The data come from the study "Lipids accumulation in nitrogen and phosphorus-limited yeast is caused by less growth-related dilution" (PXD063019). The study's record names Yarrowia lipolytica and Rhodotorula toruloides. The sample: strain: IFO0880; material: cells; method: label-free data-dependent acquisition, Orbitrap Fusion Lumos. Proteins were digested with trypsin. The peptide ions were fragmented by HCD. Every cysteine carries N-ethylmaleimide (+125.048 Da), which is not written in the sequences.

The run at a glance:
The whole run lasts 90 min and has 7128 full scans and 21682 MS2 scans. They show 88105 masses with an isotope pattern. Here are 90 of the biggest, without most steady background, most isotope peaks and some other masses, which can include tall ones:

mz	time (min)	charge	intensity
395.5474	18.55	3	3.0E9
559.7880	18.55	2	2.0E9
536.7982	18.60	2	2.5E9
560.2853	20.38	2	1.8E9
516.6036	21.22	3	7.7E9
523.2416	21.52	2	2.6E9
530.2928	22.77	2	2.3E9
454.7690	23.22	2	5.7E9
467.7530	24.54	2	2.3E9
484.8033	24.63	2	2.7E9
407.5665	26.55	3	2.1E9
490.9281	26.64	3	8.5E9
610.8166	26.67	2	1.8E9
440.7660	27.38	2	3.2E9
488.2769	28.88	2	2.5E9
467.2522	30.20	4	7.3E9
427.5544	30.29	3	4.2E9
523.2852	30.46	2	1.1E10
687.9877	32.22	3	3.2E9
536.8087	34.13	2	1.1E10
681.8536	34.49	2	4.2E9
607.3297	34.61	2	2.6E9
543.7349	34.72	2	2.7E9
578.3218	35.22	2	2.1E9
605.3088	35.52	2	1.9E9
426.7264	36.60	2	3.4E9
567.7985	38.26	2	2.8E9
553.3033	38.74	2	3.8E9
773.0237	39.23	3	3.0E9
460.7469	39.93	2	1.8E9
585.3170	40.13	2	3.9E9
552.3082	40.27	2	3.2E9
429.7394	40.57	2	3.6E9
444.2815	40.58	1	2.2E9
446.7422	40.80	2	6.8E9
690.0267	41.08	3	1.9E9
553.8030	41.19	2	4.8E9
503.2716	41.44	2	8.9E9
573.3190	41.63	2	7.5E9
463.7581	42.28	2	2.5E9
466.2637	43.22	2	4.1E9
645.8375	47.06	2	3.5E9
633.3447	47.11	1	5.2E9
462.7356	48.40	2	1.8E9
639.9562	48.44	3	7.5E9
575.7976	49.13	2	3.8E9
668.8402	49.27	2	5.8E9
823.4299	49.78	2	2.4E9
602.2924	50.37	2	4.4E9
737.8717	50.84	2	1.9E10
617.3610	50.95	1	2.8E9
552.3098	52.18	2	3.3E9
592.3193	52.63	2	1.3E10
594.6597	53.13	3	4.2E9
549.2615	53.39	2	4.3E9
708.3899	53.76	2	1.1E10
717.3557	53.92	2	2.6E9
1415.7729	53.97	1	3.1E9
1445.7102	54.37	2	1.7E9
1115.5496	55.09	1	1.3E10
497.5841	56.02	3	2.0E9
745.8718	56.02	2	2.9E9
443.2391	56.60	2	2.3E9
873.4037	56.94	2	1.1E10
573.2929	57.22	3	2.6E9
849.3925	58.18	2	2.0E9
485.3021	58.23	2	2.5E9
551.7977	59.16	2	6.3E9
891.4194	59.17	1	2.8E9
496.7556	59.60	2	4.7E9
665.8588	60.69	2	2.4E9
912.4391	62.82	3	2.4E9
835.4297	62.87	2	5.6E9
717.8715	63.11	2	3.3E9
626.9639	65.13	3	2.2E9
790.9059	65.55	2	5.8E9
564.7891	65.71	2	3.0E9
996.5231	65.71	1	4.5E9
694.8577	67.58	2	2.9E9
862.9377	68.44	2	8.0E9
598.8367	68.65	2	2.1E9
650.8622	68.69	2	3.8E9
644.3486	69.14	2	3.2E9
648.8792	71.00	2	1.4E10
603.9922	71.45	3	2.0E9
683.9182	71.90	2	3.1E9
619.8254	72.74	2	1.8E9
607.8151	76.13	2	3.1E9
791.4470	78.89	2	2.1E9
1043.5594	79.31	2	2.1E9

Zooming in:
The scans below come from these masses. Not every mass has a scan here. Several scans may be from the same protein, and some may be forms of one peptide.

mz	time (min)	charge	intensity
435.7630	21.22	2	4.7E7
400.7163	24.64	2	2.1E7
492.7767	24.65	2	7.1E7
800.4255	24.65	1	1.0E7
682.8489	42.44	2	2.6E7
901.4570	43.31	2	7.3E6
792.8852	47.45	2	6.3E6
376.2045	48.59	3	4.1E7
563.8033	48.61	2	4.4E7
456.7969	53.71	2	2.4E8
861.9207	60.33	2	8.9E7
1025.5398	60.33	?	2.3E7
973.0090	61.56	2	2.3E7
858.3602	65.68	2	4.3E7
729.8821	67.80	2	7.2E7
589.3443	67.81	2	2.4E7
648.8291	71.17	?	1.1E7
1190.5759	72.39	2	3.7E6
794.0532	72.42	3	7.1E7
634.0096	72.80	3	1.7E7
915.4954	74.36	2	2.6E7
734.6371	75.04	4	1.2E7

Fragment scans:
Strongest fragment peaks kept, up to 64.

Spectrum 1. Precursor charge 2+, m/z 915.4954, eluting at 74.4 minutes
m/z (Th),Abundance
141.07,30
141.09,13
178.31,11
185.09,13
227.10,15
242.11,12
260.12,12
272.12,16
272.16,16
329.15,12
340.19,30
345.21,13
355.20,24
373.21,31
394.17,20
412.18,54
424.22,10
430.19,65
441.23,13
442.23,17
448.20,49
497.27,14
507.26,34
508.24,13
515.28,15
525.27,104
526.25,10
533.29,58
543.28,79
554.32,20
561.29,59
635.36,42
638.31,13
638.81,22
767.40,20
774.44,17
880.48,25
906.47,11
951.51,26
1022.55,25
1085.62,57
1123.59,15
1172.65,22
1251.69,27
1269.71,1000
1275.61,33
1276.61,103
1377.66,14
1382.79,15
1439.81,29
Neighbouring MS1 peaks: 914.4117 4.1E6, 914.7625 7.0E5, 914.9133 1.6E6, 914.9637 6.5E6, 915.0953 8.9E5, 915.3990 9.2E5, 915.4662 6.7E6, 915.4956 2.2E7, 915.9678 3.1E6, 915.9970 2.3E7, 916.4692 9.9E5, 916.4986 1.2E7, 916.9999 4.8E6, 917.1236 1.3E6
Peptide: TSTTGIPSPTLAEALAATK (90%)
Protein: BY PROTMAP: gi|647399658|emb|CDR44556.1| RHTO0S09e06194g1_1 [Rhodosporidium toruloides] (FGENESH: predicted gene_11.88, A0A0K3CRA2)
Fragment annotation: 1269.71 = y13+ | 543.28 = b6-H2O+ | 430.19 = b5-H2O+ | 561.29 = b6+ | 533.29 = a6+ | 1085.62 = y11+ | 448.20 = b5+ | 635.36 = y13++ | 373.21 = y4-NH3+ | 1439.81 = y15+ | 1251.69 = y13-H2O+ | 355.20 = internal GIPS | 1172.65 = y12+ | 774.44 = y8+ | 272.16 = internal TGI | 272.12 = b3-H2O+ | 1382.79 = y14+ | 185.09 = internal PS | 242.11 = internal TTG-H2O | 260.12 = internal TTG

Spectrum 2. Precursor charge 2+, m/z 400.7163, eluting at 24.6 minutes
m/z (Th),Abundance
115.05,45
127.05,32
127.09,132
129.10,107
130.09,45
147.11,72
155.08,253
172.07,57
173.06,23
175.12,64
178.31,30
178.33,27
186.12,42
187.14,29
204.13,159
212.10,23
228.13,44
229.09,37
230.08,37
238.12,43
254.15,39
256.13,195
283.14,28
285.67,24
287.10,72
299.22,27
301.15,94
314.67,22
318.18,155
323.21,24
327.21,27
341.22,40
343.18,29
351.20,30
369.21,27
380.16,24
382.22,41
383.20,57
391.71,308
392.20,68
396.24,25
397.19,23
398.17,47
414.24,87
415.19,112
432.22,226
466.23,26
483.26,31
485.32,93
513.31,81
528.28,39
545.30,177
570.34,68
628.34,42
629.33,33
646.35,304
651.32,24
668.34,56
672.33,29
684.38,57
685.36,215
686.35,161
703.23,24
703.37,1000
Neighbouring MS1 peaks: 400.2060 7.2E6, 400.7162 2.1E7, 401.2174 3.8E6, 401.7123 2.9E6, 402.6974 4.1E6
Peptide: PGTLNNGK (99%)
Protein: Vacuolar protein sorting-associated protein 1 (FGENESH: predicted gene_7.143, A0A0K3CH27)
Fragment annotation: 703.37 = y7+ | 391.71 = prec-H2O++ | 646.35 = y6+ | 155.08 = b2+ | 432.22 = y4+ | 685.36 = y7-H2O+ | 256.13 = b3+ | 545.30 = y5+ | 686.35 = y7-NH3+ | 204.13 = y2+ | 318.18 = y3+ | 127.09 = a2+ | 415.19 = y4-NH3+ | 129.10 = y1-H2O+ | 301.15 = y3-NH3+ | 147.11 = y1+ | 392.20 = prec-NH3++ | 172.07 = internal NG | 130.09 = y1-NH3+ | 228.13 = a3+ | 238.12 = b3-H2O+ | 186.12 = y2-H2O+ | 628.34 = y6-H2O+ | 341.22 = a4+ | 528.28 = y5-NH3+ | 229.09 = internal NN | 629.33 = y6-NH3+ | 483.26 = b5+ | 351.20 = b4-H2O+ | 343.18 = y7-H2O++ | 369.21 = b4+ | 466.23 = b5-NH3+ | 314.67 = y6-H2O++

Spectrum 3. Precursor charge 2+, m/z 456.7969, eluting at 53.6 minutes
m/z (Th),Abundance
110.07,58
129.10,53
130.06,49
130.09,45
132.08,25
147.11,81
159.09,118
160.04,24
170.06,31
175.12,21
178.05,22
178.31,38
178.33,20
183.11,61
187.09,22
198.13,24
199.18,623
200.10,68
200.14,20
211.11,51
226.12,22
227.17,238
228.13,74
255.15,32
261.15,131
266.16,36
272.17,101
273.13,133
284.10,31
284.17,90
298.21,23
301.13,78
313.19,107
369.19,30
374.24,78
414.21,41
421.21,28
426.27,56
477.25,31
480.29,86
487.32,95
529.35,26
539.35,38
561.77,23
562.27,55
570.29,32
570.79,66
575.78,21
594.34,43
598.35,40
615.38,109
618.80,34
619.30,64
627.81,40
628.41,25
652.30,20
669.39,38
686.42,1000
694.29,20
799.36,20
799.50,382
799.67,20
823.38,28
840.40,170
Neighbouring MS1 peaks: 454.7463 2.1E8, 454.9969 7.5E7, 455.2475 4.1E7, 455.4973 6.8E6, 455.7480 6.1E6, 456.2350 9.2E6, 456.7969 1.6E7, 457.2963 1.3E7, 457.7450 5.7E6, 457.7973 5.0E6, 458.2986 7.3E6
Peptide: ILAQLLNK (99%)
Protein: Vacuolar protein sorting-associated protein 1 (FGENESH: predicted gene_7.143, A0A0K3CH27)
Fragment annotation: 686.42 = y6+ | 199.18 = a2+ | 799.50 = y7+ | 227.17 = b2+ | 261.15 = y2+ | 615.38 = y5+ | 313.19 = internal LAQ | 487.32 = y4+ | 147.11 = y1+ | 374.24 = y3+ | 228.13 = internal LN | 200.10 = internal AQ | 426.27 = b4+ | 129.10 = y1-H2O+ | 130.09 = y1-NH3+ | 598.35 = y5-NH3+ | 669.39 = y6-NH3+ | 539.35 = b5+ | 298.21 = b3+ | 200.14 = internal LN-CO

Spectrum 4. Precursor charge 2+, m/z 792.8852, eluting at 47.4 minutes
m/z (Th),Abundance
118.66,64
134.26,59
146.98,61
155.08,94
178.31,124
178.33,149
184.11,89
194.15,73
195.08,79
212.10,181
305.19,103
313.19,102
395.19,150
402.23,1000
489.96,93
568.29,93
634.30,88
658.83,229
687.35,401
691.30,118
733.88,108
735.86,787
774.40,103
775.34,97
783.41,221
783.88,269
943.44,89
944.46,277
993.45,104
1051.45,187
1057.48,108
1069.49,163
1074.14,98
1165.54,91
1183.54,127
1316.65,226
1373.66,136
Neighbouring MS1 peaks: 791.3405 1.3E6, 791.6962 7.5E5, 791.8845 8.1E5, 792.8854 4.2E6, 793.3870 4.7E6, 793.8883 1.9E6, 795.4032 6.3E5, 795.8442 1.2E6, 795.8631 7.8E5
Peptide: NPGPFQQEN[+0.9840]GIPGTK (75%); or NPGPFQQ[+0.9840]ENGIPGTK (10%)
Positional isomers that this scan does not fully resolve.
Protein: BY PROTMAP: gi|647396290|emb|CDR38323.1| RHTO0S03e08240g1_1 [Rhodosporidium toruloides] (FGENESH: predicted gene_1.527, A0A0K3CBZ3)
Fragment annotation for the leading candidate: 402.23 = y4+ | 735.86 = y14++ | 687.35 = y13++ | 944.46 = y9+ | 783.88 = prec-H2O++ | 658.83 = y12++ | 1316.65 = y12+ | 212.10 = b2+ | 1373.66 = y13+ | 1183.54 = b11+ | 305.19 = y3+ | 155.08 = internal PG | 1165.54 = b11-H2O+ | 184.11 = a2+ | 195.08 = b2-NH3+

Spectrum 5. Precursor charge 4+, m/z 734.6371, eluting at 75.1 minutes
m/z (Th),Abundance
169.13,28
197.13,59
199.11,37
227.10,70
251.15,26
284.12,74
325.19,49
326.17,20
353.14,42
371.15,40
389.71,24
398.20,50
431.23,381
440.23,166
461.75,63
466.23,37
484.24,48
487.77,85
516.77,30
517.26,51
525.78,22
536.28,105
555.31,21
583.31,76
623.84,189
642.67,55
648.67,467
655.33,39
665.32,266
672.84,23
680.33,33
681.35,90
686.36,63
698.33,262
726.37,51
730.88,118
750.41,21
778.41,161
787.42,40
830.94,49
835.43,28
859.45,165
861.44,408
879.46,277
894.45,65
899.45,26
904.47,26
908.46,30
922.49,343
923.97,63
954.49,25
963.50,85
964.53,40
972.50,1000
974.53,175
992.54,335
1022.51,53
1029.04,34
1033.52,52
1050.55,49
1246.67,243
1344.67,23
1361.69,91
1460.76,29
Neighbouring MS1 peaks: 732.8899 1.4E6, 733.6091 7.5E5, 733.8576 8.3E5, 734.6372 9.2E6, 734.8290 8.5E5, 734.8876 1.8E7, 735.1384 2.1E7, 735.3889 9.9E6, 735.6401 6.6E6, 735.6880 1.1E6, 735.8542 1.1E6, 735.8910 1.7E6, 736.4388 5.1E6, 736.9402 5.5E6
Peptide: HLEGVEITLPEGSLVDPVQPVAHFSHK (99%)
Protein: BY PROTMAP: gi|342320440|gb|EGU12380.1| Proteophosphoglycan ppg4 [Rhodotorula glutinis ATCC 204091] (FGENESH: predicted gene_7.350, A0A0K3CEF7)
Fragment annotation: 972.50 = y18++ | 648.67 = y18+++ | 861.44 = b8-H2O+ | 431.23 = b8-H2O++ | 922.49 = y8+ | 992.54 = b9+ | 879.46 = b8+ | 665.32 = b6+ | 1246.67 = y11+ | 623.84 = y11++ | 974.53 = b9-H2O+ | 440.23 = b8++ | 859.45 = y16++ | 778.41 = b7+ | 730.88 = y13++ | 536.28 = b5+ | 1361.69 = y12+ | 681.35 = y12++ | 963.50 = y18-H2O++ | 487.77 = b9-H2O++ | 583.31 = internal PEGSLV | 284.12 = internal PEG | 227.10 = internal PE | 686.36 = y19+++ | 923.97 = y17++ | 461.75 = y8++ | 197.13 = internal PV | 1033.52 = y9-NH3+ | 726.37 = y6+ | 517.26 = y9-NH3++ | 1050.55 = y9+ | 325.19 = internal PVQ | 830.94 = y15++ | 484.24 = internal PEGSL | 371.15 = internal PEGS | 787.42 = y14++ | 655.33 = y5+ | 199.11 = internal PE-CO | 1029.04 = y19++ | 516.77 = y9-H2O++ | 1460.76 = y13+ | 169.13 = internal PV-CO | 251.15 = b2+ | 904.47 = y8-H2O+ | 389.71 = b7++ | 1344.67 = b13-H2O+ | 672.84 = b13-H2O++ | 525.78 = y9++ | 750.41 = a7+

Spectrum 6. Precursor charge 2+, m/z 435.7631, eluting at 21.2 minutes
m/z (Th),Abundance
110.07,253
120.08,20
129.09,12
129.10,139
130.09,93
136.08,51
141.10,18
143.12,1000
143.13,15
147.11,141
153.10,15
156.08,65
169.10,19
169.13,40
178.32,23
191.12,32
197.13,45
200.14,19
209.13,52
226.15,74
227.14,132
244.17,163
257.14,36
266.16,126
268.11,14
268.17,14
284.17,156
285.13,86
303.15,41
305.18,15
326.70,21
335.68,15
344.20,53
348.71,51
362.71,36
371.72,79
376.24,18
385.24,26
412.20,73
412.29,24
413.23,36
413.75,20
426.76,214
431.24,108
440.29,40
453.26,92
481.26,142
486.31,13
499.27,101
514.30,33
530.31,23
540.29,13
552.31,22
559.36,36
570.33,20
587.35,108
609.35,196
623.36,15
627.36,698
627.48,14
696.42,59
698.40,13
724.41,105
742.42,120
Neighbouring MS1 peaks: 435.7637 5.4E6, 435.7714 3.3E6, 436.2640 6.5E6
Peptide: no reliable match

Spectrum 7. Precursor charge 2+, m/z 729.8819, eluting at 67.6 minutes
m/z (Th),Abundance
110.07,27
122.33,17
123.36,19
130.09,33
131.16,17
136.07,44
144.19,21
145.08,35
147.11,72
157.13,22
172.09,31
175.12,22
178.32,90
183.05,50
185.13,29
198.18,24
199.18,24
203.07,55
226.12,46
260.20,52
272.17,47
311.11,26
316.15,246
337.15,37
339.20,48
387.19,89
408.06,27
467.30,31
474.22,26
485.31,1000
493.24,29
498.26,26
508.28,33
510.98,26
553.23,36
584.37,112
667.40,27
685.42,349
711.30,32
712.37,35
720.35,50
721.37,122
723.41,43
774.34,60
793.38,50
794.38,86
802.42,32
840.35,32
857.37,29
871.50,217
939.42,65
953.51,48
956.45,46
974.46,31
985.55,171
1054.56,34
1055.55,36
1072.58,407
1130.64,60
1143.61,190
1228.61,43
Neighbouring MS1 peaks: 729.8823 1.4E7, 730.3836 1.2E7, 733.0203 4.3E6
Peptide: SDLASNWTVPQLK (99%)
Protein: BY PROTMAP: gi|647403067|emb|CDR49241.1| RHTO0S24e01596g1_1 [Rhodosporidium toruloides] (FGENESH: predicted gene_9.455, A0A0K3CJY3)
Fragment annotation: 485.31 = y4+ | 1072.58 = y9+ | 685.42 = y6+ | 316.15 = b3+ | 871.50 = y7+ | 1143.61 = y10+ | 985.55 = y8+ | 721.37 = prec-NH3++ | 584.37 = y5+ | 387.19 = b4+ | 147.11 = y1+ | 774.34 = b7+ | 203.07 = b2+ | 260.20 = y2+ | 339.20 = internal PQL | 226.12 = internal PQ | 956.45 = b9-H2O+ | 1055.55 = y9-NH3+ | 1054.56 = y9-H2O+ | 130.09 = y1-NH3+ | 467.30 = y4-H2O+ | 974.46 = b9+ | 185.13 = internal LA | 857.37 = b8-H2O+ | 474.22 = b5+ | 157.13 = internal LA-CO

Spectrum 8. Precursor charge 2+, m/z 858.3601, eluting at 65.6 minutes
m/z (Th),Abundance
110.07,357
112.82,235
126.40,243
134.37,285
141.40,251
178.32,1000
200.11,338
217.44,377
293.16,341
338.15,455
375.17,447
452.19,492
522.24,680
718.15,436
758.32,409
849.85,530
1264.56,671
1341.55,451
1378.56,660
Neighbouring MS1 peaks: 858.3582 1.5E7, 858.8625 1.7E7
Peptide: [+42.0106]-ASHNTDANCIFCK (90%)
Protein: Adenosine 5'-monophosphoramidase HNT1 (Rt10032_c10g4173, A0A511KJW9)
Fragment annotation: 522.24 = y3+ | 1378.56 = y10+ | 849.85 = prec-NH3++ | 452.19 = b4+ | 338.15 = b3+ | 1341.55 = b11+ | 375.17 = y2+ | 758.32 = y11++ | 110.07 = immonium H

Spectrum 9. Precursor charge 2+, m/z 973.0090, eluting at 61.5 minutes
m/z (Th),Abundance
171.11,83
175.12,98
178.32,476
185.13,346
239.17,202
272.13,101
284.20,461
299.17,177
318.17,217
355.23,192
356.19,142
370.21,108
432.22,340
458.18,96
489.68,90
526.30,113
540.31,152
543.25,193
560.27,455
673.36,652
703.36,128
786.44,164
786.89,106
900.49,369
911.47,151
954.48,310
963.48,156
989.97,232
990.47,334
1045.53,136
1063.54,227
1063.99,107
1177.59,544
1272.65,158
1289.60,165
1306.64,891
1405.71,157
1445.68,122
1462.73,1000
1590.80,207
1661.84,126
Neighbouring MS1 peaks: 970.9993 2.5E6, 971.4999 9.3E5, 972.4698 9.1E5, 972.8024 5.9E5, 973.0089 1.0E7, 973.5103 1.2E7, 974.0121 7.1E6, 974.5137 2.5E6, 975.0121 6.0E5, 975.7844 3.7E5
Peptide: IAVAQGVENYNILQNNGK (99%)
Protein: Adenosine 5'-monophosphoramidase HNT1 (Rt10032_c10g4173, A0A511KJW9)
Fragment annotation: 1462.73 = y13+ | 1306.64 = y11+ | 673.36 = y6+ | 1177.59 = y10+ | 284.20 = b3+ | 560.27 = y5+ | 900.49 = y8+ | 185.13 = b2+ | 432.22 = y4+ | 1063.54 = y9+ | 318.17 = y3+ | 1590.80 = y14+ | 543.25 = y5-NH3+ | 355.23 = b4+ | 299.17 = internal VAQ | 1289.60 = y11-NH3+ | 786.44 = y7+ | 1272.65 = b12+ | 1405.71 = y12+ | 540.31 = b6+ | 356.19 = internal LQN | 1045.53 = b10+ | 703.36 = y12++ | 1661.84 = y15+ | 1445.68 = y13-NH3+ | 370.21 = internal AVAQ | 786.89 = y14-H2O++ | 171.11 = internal AV

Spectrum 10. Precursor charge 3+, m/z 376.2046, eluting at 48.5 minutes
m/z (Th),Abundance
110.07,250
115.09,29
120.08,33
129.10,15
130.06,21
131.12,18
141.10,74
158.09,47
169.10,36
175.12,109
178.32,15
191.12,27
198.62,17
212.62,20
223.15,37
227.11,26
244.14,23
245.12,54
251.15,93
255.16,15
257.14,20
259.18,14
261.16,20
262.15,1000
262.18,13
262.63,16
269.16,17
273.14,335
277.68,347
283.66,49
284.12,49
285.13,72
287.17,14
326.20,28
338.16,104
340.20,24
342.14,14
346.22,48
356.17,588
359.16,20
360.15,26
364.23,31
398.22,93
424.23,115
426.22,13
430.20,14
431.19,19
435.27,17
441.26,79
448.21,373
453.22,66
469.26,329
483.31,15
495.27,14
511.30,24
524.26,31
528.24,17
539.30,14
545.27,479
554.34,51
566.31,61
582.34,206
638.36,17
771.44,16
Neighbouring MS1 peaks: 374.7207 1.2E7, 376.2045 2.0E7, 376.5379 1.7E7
Peptide: AFHLLPADSR (99%)
Protein: BY PROTMAP: gi|647403067|emb|CDR49241.1| RHTO0S24e01596g1_1 [Rhodosporidium toruloides] (FGENESH: predicted gene_9.455, A0A0K3CJY3)
Fragment annotation: 262.15 = y2+ | 356.17 = b3+ | 545.27 = y5+ | 448.21 = y4+ | 273.14 = y5++ | 469.26 = b4+ | 110.07 = immonium H | 582.34 = b5+ | 175.12 = y1+ | 338.16 = b3-H2O+ | 251.15 = internal HL | 398.22 = internal FHL | 441.26 = a4+ | 141.10 = internal PA-CO | 285.13 = internal FH | 245.12 = y2-NH3+ | 554.34 = a5+ | 284.12 = internal PAD | 158.09 = y1-NH3+ | 223.15 = internal HL-CO | 169.10 = internal PA | 120.08 = immonium F | 364.23 = internal HLL | 191.12 = a2+ | 360.15 = y3-NH3+ | 511.30 = internal FHLL | 340.20 = b6++ | 244.14 = y2-H2O+ | 359.16 = y3-H2O+ | 257.14 = internal FH-CO | 431.19 = y4-NH3+ | 528.24 = y5-NH3+ | 771.44 = y7+ | 430.20 = y4-H2O+

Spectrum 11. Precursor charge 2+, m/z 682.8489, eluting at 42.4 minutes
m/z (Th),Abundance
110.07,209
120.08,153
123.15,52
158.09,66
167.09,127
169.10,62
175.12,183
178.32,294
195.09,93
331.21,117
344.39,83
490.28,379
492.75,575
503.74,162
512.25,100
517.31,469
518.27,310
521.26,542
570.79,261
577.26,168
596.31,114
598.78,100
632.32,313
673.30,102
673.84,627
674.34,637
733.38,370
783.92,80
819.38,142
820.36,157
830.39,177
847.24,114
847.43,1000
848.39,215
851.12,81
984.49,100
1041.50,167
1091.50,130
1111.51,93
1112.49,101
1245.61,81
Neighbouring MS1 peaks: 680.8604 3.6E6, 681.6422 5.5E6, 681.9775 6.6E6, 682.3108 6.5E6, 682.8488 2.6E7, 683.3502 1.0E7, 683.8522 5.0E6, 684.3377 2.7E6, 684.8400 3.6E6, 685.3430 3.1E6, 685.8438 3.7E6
Peptide: [-17.0265]-QLVGHNTDSVGVR (99%)
Protein: BY PROTMAP: gi|472583679|gb|EMS21303.1| shikimate 5-dehydrogenase [Rhodosporidium toruloides NP11] gi|647403277|emb|CDR49419.1| RHTO0S26e01354g1_1 [Rhodosporidium toruloides] (FGENESH: predicted gene_4.182, A0A0K3CDC2)
Fragment annotation: 847.43 = y8+ | 674.34 = prec-NH3++ | 673.84 = prec-H2O++ | 492.75 = y9++ | 521.26 = y10++ | 517.31 = y5+ | 490.28 = a5+ | 733.38 = y7+ | 518.27 = b5+ | 570.79 = y11++ | 848.39 = b8+ | 110.07 = immonium H | 175.12 = y1+ | 1041.50 = y10+ | 1091.50 = b11+ | 167.09 = internal GH-CO | 331.21 = y3+ | 512.25 = y10-H2O++ | 984.49 = y9+ | 195.09 = internal GH | 158.09 = y1-NH3+

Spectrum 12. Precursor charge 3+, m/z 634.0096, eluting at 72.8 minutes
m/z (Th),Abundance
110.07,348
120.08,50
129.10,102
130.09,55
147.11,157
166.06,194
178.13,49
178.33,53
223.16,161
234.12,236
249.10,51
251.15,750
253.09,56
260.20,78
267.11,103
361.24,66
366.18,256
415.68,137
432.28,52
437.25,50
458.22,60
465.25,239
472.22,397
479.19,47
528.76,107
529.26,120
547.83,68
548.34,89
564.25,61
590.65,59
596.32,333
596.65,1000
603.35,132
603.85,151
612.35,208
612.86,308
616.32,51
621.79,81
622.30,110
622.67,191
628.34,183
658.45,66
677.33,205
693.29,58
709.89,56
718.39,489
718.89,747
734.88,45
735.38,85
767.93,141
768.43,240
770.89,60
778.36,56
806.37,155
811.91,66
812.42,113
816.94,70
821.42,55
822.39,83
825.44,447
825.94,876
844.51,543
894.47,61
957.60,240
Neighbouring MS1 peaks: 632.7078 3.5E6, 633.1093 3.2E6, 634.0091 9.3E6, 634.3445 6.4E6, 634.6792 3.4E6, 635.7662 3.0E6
Peptide: LHDVPDEHLGEILATLK (99%)
Protein: Adenosine 5'-monophosphoramidase HNT1 (Rt10032_c10g4173, A0A511KJW9)
Fragment annotation: 825.94 = y15++ isotope | 251.15 = b2+ | 718.89 = y13++ isotope | 844.51 = y8+ | 718.39 = y13++ | 825.44 = y15++ | 472.22 = b8++ | 110.07 = immonium H | 596.32 = y16+++ | 612.86 = y11++ isotope | 366.18 = b3+ | 768.43 = y14++ isotope | 957.60 = y9+ | 465.25 = b4+ | 612.35 = y11++ | 677.33 = b6+ | 628.34 = prec-NH3+++ | 223.16 = a2+ | 147.11 = y1+ | 806.37 = b7+ | 603.85 = y11-H2O++ isotope | 767.93 = y14++ | 603.35 = y11-H2O++ | 529.26 = b9++ isotope | 812.42 = b15-H2O++ isotope | 528.76 = b9++ | 267.11 = internal EH | 129.10 = y1-H2O+ | 548.34 = y10++ isotope | 621.79 = b11++ | 260.20 = y2+ | 547.83 = y10++ | 658.45 = y6+ | 361.24 = y3+ | 811.91 = b15-H2O++ | 253.09 = internal HD | 709.89 = y13-NH3++ | 130.09 = y1-NH3+ | 432.28 = y4+ | 249.10 = internal EH-H2O | 437.25 = a4+ | 479.19 = internal PDEH | 734.88 = b13++

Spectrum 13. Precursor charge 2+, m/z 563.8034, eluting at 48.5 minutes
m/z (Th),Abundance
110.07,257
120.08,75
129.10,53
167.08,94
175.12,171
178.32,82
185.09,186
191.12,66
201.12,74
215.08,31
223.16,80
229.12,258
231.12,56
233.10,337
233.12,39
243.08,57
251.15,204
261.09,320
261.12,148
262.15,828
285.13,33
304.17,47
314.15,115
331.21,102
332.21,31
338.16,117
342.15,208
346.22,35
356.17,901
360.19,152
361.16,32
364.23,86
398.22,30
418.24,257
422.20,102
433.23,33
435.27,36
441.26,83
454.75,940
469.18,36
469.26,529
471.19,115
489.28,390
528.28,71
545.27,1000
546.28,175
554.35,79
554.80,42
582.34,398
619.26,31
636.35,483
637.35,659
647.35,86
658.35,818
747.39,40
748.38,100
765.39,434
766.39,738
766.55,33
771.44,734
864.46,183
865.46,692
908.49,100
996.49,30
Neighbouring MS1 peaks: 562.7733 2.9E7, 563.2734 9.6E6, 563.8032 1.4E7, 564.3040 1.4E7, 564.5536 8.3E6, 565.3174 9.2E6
The same neutral mass as scan 10, at another charge and at about the same time. Shared peaks include scan 10's b3+, b4+, b5+, y1+, y2+, y5+ and y7+.
Peptide: AFHLLPADSR (99%)
Protein: BY PROTMAP: gi|647403067|emb|CDR49241.1| RHTO0S24e01596g1_1 [Rhodosporidium toruloides] (FGENESH: predicted gene_9.455, A0A0K3CJY3)
Fragment annotation: 545.27 = y5+ | 454.75 = y8++ | 356.17 = b3+ | 262.15 = y2+ | 658.35 = y6+ | 771.44 = y7+ | 865.46 = b8+ | 469.26 = b4+ | 582.34 = b5+ | 110.07 = immonium H | 251.15 = internal HL | 175.12 = y1+ | 338.16 = b3-H2O+ | 908.49 = y8+ | 364.23 = internal HLL | 441.26 = a4+ | 223.16 = internal HL-CO | 554.35 = a5+ | 120.08 = immonium F | 528.28 = y9++ | 191.12 = a2+ | 554.80 = prec-H2O++ | 285.13 = internal FH | 433.23 = b8++ | 398.22 = internal FHL

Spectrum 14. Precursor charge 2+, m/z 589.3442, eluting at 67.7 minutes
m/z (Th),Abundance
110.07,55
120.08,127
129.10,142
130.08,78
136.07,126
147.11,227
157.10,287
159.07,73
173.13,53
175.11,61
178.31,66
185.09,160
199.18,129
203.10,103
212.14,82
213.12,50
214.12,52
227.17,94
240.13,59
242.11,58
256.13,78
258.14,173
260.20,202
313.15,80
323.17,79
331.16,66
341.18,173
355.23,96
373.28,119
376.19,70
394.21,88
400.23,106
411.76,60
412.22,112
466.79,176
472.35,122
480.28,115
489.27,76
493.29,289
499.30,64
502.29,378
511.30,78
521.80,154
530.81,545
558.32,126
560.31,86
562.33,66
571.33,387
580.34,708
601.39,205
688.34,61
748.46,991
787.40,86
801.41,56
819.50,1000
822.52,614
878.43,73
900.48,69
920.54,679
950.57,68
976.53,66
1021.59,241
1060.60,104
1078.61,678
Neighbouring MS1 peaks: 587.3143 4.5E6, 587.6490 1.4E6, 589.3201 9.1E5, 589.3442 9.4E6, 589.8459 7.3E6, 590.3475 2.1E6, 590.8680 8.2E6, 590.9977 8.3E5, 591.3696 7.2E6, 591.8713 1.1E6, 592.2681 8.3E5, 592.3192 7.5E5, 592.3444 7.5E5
Peptide: VGTTAFEVIIK (99%)
Protein: Vacuolar protein sorting-associated protein 1 (FGENESH: predicted gene_7.143, A0A0K3CH27)
Fragment annotation: 819.50 = y7+ | 748.46 = y6+ | 580.34 = prec-H2O++ | 920.54 = y8+ | 1078.61 = y10+ | 530.81 = y10-H2O++ | 502.29 = y9-H2O++ | 157.10 = b2+ | 1021.59 = y9+ | 147.11 = y1+ | 601.39 = y5+ | 260.20 = y2+ | 341.18 = b4-H2O+ | 258.14 = b3+ | 185.09 = internal TT-H2O | 129.10 = a2+ | 199.18 = internal II-CO | 120.08 = immonium F | 472.35 = y4+ | 373.28 = y3+ | 412.22 = b5-H2O+ | 1060.60 = y10-H2O+ | 203.10 = internal TT | 227.17 = internal II | 787.40 = b8-H2O+ | 130.08 = y1-NH3+ | 511.30 = y9++ | 489.27 = internal FEVI | 159.07 = internal GT | 376.19 = internal FEV | 900.48 = b9-H2O+ | 331.16 = internal GTTA | 688.34 = b7-H2O+ | 175.11 = internal TT-CO | 240.13 = b3-H2O+

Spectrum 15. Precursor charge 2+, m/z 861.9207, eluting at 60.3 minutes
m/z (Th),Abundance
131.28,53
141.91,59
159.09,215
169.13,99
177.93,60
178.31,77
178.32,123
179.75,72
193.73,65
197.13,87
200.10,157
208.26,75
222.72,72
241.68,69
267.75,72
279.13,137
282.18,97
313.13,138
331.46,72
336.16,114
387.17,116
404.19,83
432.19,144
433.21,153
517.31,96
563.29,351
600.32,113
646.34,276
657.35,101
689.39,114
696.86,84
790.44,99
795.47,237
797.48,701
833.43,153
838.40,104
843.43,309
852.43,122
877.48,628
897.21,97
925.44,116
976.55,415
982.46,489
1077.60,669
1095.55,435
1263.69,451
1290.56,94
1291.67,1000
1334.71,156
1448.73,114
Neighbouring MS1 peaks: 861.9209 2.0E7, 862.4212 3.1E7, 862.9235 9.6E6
Peptide: GSWTPVLGSSSTPMSTK (90%)
Protein: BY PROTMAP: gi|647399658|emb|CDR44556.1| RHTO0S09e06194g1_1 [Rhodosporidium toruloides] (FGENESH: predicted gene_11.88, A0A0K3CRA2)
Fragment annotation: 1291.67 = y13+ | 982.46 = y10+ | 1095.55 = y11+ | 563.29 = y5+ | 646.34 = y13++ | 159.09 = immonium W | 833.43 = y16++ | 432.19 = b4+ | 313.13 = b3-H2O+ | 925.44 = y9+ | 838.40 = y8+ | 696.86 = y14++

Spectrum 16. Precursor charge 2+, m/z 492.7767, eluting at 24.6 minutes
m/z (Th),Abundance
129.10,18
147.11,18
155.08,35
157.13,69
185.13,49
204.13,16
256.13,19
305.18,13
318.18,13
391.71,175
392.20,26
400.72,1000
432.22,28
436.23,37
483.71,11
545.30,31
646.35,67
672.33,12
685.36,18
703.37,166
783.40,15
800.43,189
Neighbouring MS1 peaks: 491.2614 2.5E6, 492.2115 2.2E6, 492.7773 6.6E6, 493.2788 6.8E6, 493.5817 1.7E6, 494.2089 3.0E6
Relative to scan 2, this peptide measures about 184.12 Da heavier. The two peak together, so the shorter may have broken off the longer in the ion source. Recurring here: scan 2's y1+, y2+, y3+, y4+, y5+, y6+ and y7+.
Peptide: LAPGTLNNGK (99%)
Protein: Vacuolar protein sorting-associated protein 1 (FGENESH: predicted gene_7.143, A0A0K3CH27)
Fragment annotation: 400.72 = y8++ | 800.43 = y8+ | 391.71 = y8-H2O++ | 703.37 = y7+ | 157.13 = a2+ | 646.35 = y6+ | 185.13 = b2+ | 436.23 = y9++ | 155.08 = internal PG | 545.30 = y5+ | 432.22 = y4+ | 392.20 = y8-NH3++ | 256.13 = internal PGT | 685.36 = y7-H2O+ | 147.11 = y1+ | 129.10 = y1-H2O+ | 204.13 = y2+ | 783.40 = y8-NH3+ | 318.18 = y3+

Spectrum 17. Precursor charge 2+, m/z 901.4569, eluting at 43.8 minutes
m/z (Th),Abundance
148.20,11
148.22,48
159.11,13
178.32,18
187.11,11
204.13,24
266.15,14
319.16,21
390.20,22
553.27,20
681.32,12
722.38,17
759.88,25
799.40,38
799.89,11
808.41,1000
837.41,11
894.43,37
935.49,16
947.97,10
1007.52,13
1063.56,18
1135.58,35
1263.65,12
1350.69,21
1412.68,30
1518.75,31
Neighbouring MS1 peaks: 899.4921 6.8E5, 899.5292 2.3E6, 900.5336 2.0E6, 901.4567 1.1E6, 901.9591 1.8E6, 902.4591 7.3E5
Peptide: SVPPASQGAIGGVQYADGK (99%)
Protein: BY PROTMAP: gi|647403067|emb|CDR49241.1| RHTO0S24e01596g1_1 [Rhodosporidium toruloides] (FGENESH: predicted gene_9.455, A0A0K3CJY3)
Fragment annotation: 808.41 = y17++ | 799.40 = y17-H2O++ | 894.43 = y9+ | 1135.58 = y12+ | 1518.75 = y16+ | 759.88 = y16++ | 204.13 = y2+ | 390.20 = y4+ | 1350.69 = y14+ | 319.16 = y3+ | 553.27 = y5+ | 266.15 = b3-H2O+ | 159.11 = a2+ | 1007.52 = y10+ | 1263.65 = y13+ | 681.32 = y6+ | 187.11 = b2+ | 799.89 = y17-NH3++ | 837.41 = y8+

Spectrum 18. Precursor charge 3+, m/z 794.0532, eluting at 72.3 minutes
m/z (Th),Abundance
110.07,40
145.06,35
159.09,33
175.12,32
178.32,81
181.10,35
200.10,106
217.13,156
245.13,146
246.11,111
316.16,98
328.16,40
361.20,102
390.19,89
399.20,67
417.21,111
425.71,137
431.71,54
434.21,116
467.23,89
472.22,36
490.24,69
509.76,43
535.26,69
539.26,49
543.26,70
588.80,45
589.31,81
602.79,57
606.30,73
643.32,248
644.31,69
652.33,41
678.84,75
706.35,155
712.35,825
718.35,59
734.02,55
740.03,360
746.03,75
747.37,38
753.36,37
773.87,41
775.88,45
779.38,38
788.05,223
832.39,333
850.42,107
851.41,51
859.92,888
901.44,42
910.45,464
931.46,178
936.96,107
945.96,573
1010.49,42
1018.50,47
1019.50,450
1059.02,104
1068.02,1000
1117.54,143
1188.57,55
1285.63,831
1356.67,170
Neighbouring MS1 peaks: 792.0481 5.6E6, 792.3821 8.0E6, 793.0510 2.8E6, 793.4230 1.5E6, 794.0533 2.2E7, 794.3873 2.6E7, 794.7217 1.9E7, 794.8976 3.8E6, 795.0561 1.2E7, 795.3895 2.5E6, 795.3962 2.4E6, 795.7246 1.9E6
Peptide: SGTPFATPAGHAPAWVNEVEWR (99%)
Protein: Mitochondrial protein (AAT19DRAFT_15148, A0A2T0A6D3)
Fragment annotation: 1068.02 = y19++ | 859.92 = y15++ | 1285.63 = y10+ | 712.35 = y19+++ | 945.96 = b19++ | 910.45 = y16++ | 1019.50 = y18++ | 832.39 = y6+ | 643.32 = y10++ | 788.05 = prec-H2O+++ | 931.46 = y7+ | 1356.67 = y11+ | 217.13 = internal PF-CO | 245.13 = internal PF | 1117.54 = y8+ | 434.21 = internal PAGHA | 417.21 = internal TPFA | 246.11 = b3+ | 936.96 = b19-H2O++ | 1059.02 = y19-H2O++ | 361.20 = y2+ | 316.16 = internal PFA | 589.31 = y4+ | 746.03 = y20+++ | 678.84 = y11++ | 543.26 = b6-H2O+ | 644.31 = b7-H2O+ | 718.35 = y5+ | 1188.57 = y9+ | 851.41 = y15-NH3++ | 539.26 = b12-H2O++ | 775.88 = y13++ | 901.44 = y16-H2O++ | 1010.49 = b20++ | 110.07 = immonium H | 747.37 = y12++ | 472.22 = b5-H2O+ | 145.06 = b2+ | 159.09 = immonium W | 175.12 = y1+

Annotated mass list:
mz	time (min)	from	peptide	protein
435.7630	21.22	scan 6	not assigned	-
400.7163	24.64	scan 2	PGTLNNGK	Vacuolar protein sorting-associated protein 1 (A0A0K3CH27)
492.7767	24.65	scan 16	LAPGTLNNGK	Vacuolar protein sorting-associated protein 1 (A0A0K3CH27)
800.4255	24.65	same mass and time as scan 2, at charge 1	PGTLNNGK	Vacuolar protein sorting-associated protein 1 (A0A0K3CH27)
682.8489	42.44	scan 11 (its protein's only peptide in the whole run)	[-17.0265]-QLVGHNTDSVGVR	BY PROTMAP: gi|472583679|gb|EMS21303.1| shikimate 5-dehydrogenase [Rhodosporidium toruloides NP11] gi|647403277|emb|CDR49419.1| RHTO0S26e01354g1_1 [Rhodosporidium toruloides] (A0A0K3CDC2) (rests on one peptide)
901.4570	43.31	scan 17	SVPPASQGAIGGVQYADGK	BY PROTMAP: gi|647403067|emb|CDR49241.1| RHTO0S24e01596g1_1 [Rhodosporidium toruloides] (A0A0K3CJY3)
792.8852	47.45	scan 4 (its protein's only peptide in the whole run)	NPGPFQQEN[+0.9840]GIPGTK (site uncertain)	BY PROTMAP: gi|647396290|emb|CDR38323.1| RHTO0S03e08240g1_1 [Rhodosporidium toruloides] (A0A0K3CBZ3) (rests on one peptide)
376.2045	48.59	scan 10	AFHLLPADSR	BY PROTMAP: gi|647403067|emb|CDR49241.1| RHTO0S24e01596g1_1 [Rhodosporidium toruloides] (A0A0K3CJY3)
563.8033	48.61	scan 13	AFHLLPADSR	BY PROTMAP: gi|647403067|emb|CDR49241.1| RHTO0S24e01596g1_1 [Rhodosporidium toruloides] (A0A0K3CJY3)
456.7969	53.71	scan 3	ILAQLLNK	Vacuolar protein sorting-associated protein 1 (A0A0K3CH27)
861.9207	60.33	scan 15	GSWTPVLGSSSTPMSTK	BY PROTMAP: gi|647399658|emb|CDR44556.1| RHTO0S09e06194g1_1 [Rhodosporidium toruloides] (A0A0K3CRA2)
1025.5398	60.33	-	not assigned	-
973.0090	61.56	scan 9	IAVAQGVENYNILQNNGK	Adenosine 5'-monophosphoramidase HNT1 (A0A511KJW9)
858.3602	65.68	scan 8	[+42.0106]-ASHNTDANCIFCK	Adenosine 5'-monophosphoramidase HNT1 (A0A511KJW9)
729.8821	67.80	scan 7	SDLASNWTVPQLK	BY PROTMAP: gi|647403067|emb|CDR49241.1| RHTO0S24e01596g1_1 [Rhodosporidium toruloides] (A0A0K3CJY3)
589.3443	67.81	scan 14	VGTTAFEVIIK	Vacuolar protein sorting-associated protein 1 (A0A0K3CH27)
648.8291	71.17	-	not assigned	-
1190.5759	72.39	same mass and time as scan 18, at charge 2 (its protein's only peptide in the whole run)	SGTPFATPAGHAPAWVNEVEWR	Mitochondrial protein (A0A2T0A6D3) (rests on one peptide)
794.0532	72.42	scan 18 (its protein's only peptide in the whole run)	SGTPFATPAGHAPAWVNEVEWR	Mitochondrial protein (A0A2T0A6D3) (rests on one peptide)
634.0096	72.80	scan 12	LHDVPDEHLGEILATLK	Adenosine 5'-monophosphoramidase HNT1 (A0A511KJW9)
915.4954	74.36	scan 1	TSTTGIPSPTLAEALAATK	BY PROTMAP: gi|647399658|emb|CDR44556.1| RHTO0S09e06194g1_1 [Rhodosporidium toruloides] (A0A0K3CRA2)
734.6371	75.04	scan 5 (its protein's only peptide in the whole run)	HLEGVEITLPEGSLVDPVQPVAHFSHK	BY PROTMAP: gi|342320440|gb|EGU12380.1| Proteophosphoglycan ppg4 [Rhodotorula glutinis ATCC 204091] (A0A0K3CEF7) (rests on one peptide)

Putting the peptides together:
- Scans 1 and 15: 2 peptides of BY PROTMAP: gi|647399658|emb|CDR44556.1| RHTO0S09e06194g1_1 [Rhodosporidium toruloides] (FGENESH: predicted gene_11.88, A0A0K3CRA2). These scans cover residues 931-949 and 1059-1075 of its 1183 residues.
- Scans 2, 3, 14 and 16: 4 peptides of Vacuolar protein sorting-associated protein 1 (FGENESH: predicted gene_7.143, A0A0K3CH27). These scans cover residues 424-434, 458-465 and 549-558 of its 702 residues.
- Scans 7, 10, 13 and 17: 3 peptides of BY PROTMAP: gi|647403067|emb|CDR49241.1| RHTO0S24e01596g1_1 [Rhodosporidium toruloides] (FGENESH: predicted gene_9.455, A0A0K3CJY3). These scans cover residues 317-329, 1200-1218 and 1409-1418 of its 2101 residues.
- Scans 8, 9 and 12: 3 peptides of Adenosine 5'-monophosphoramidase HNT1 (Rt10032_c10g4173, A0A511KJW9). These scans cover residues 2-14, 56-72 and 74-91 of its 141 residues.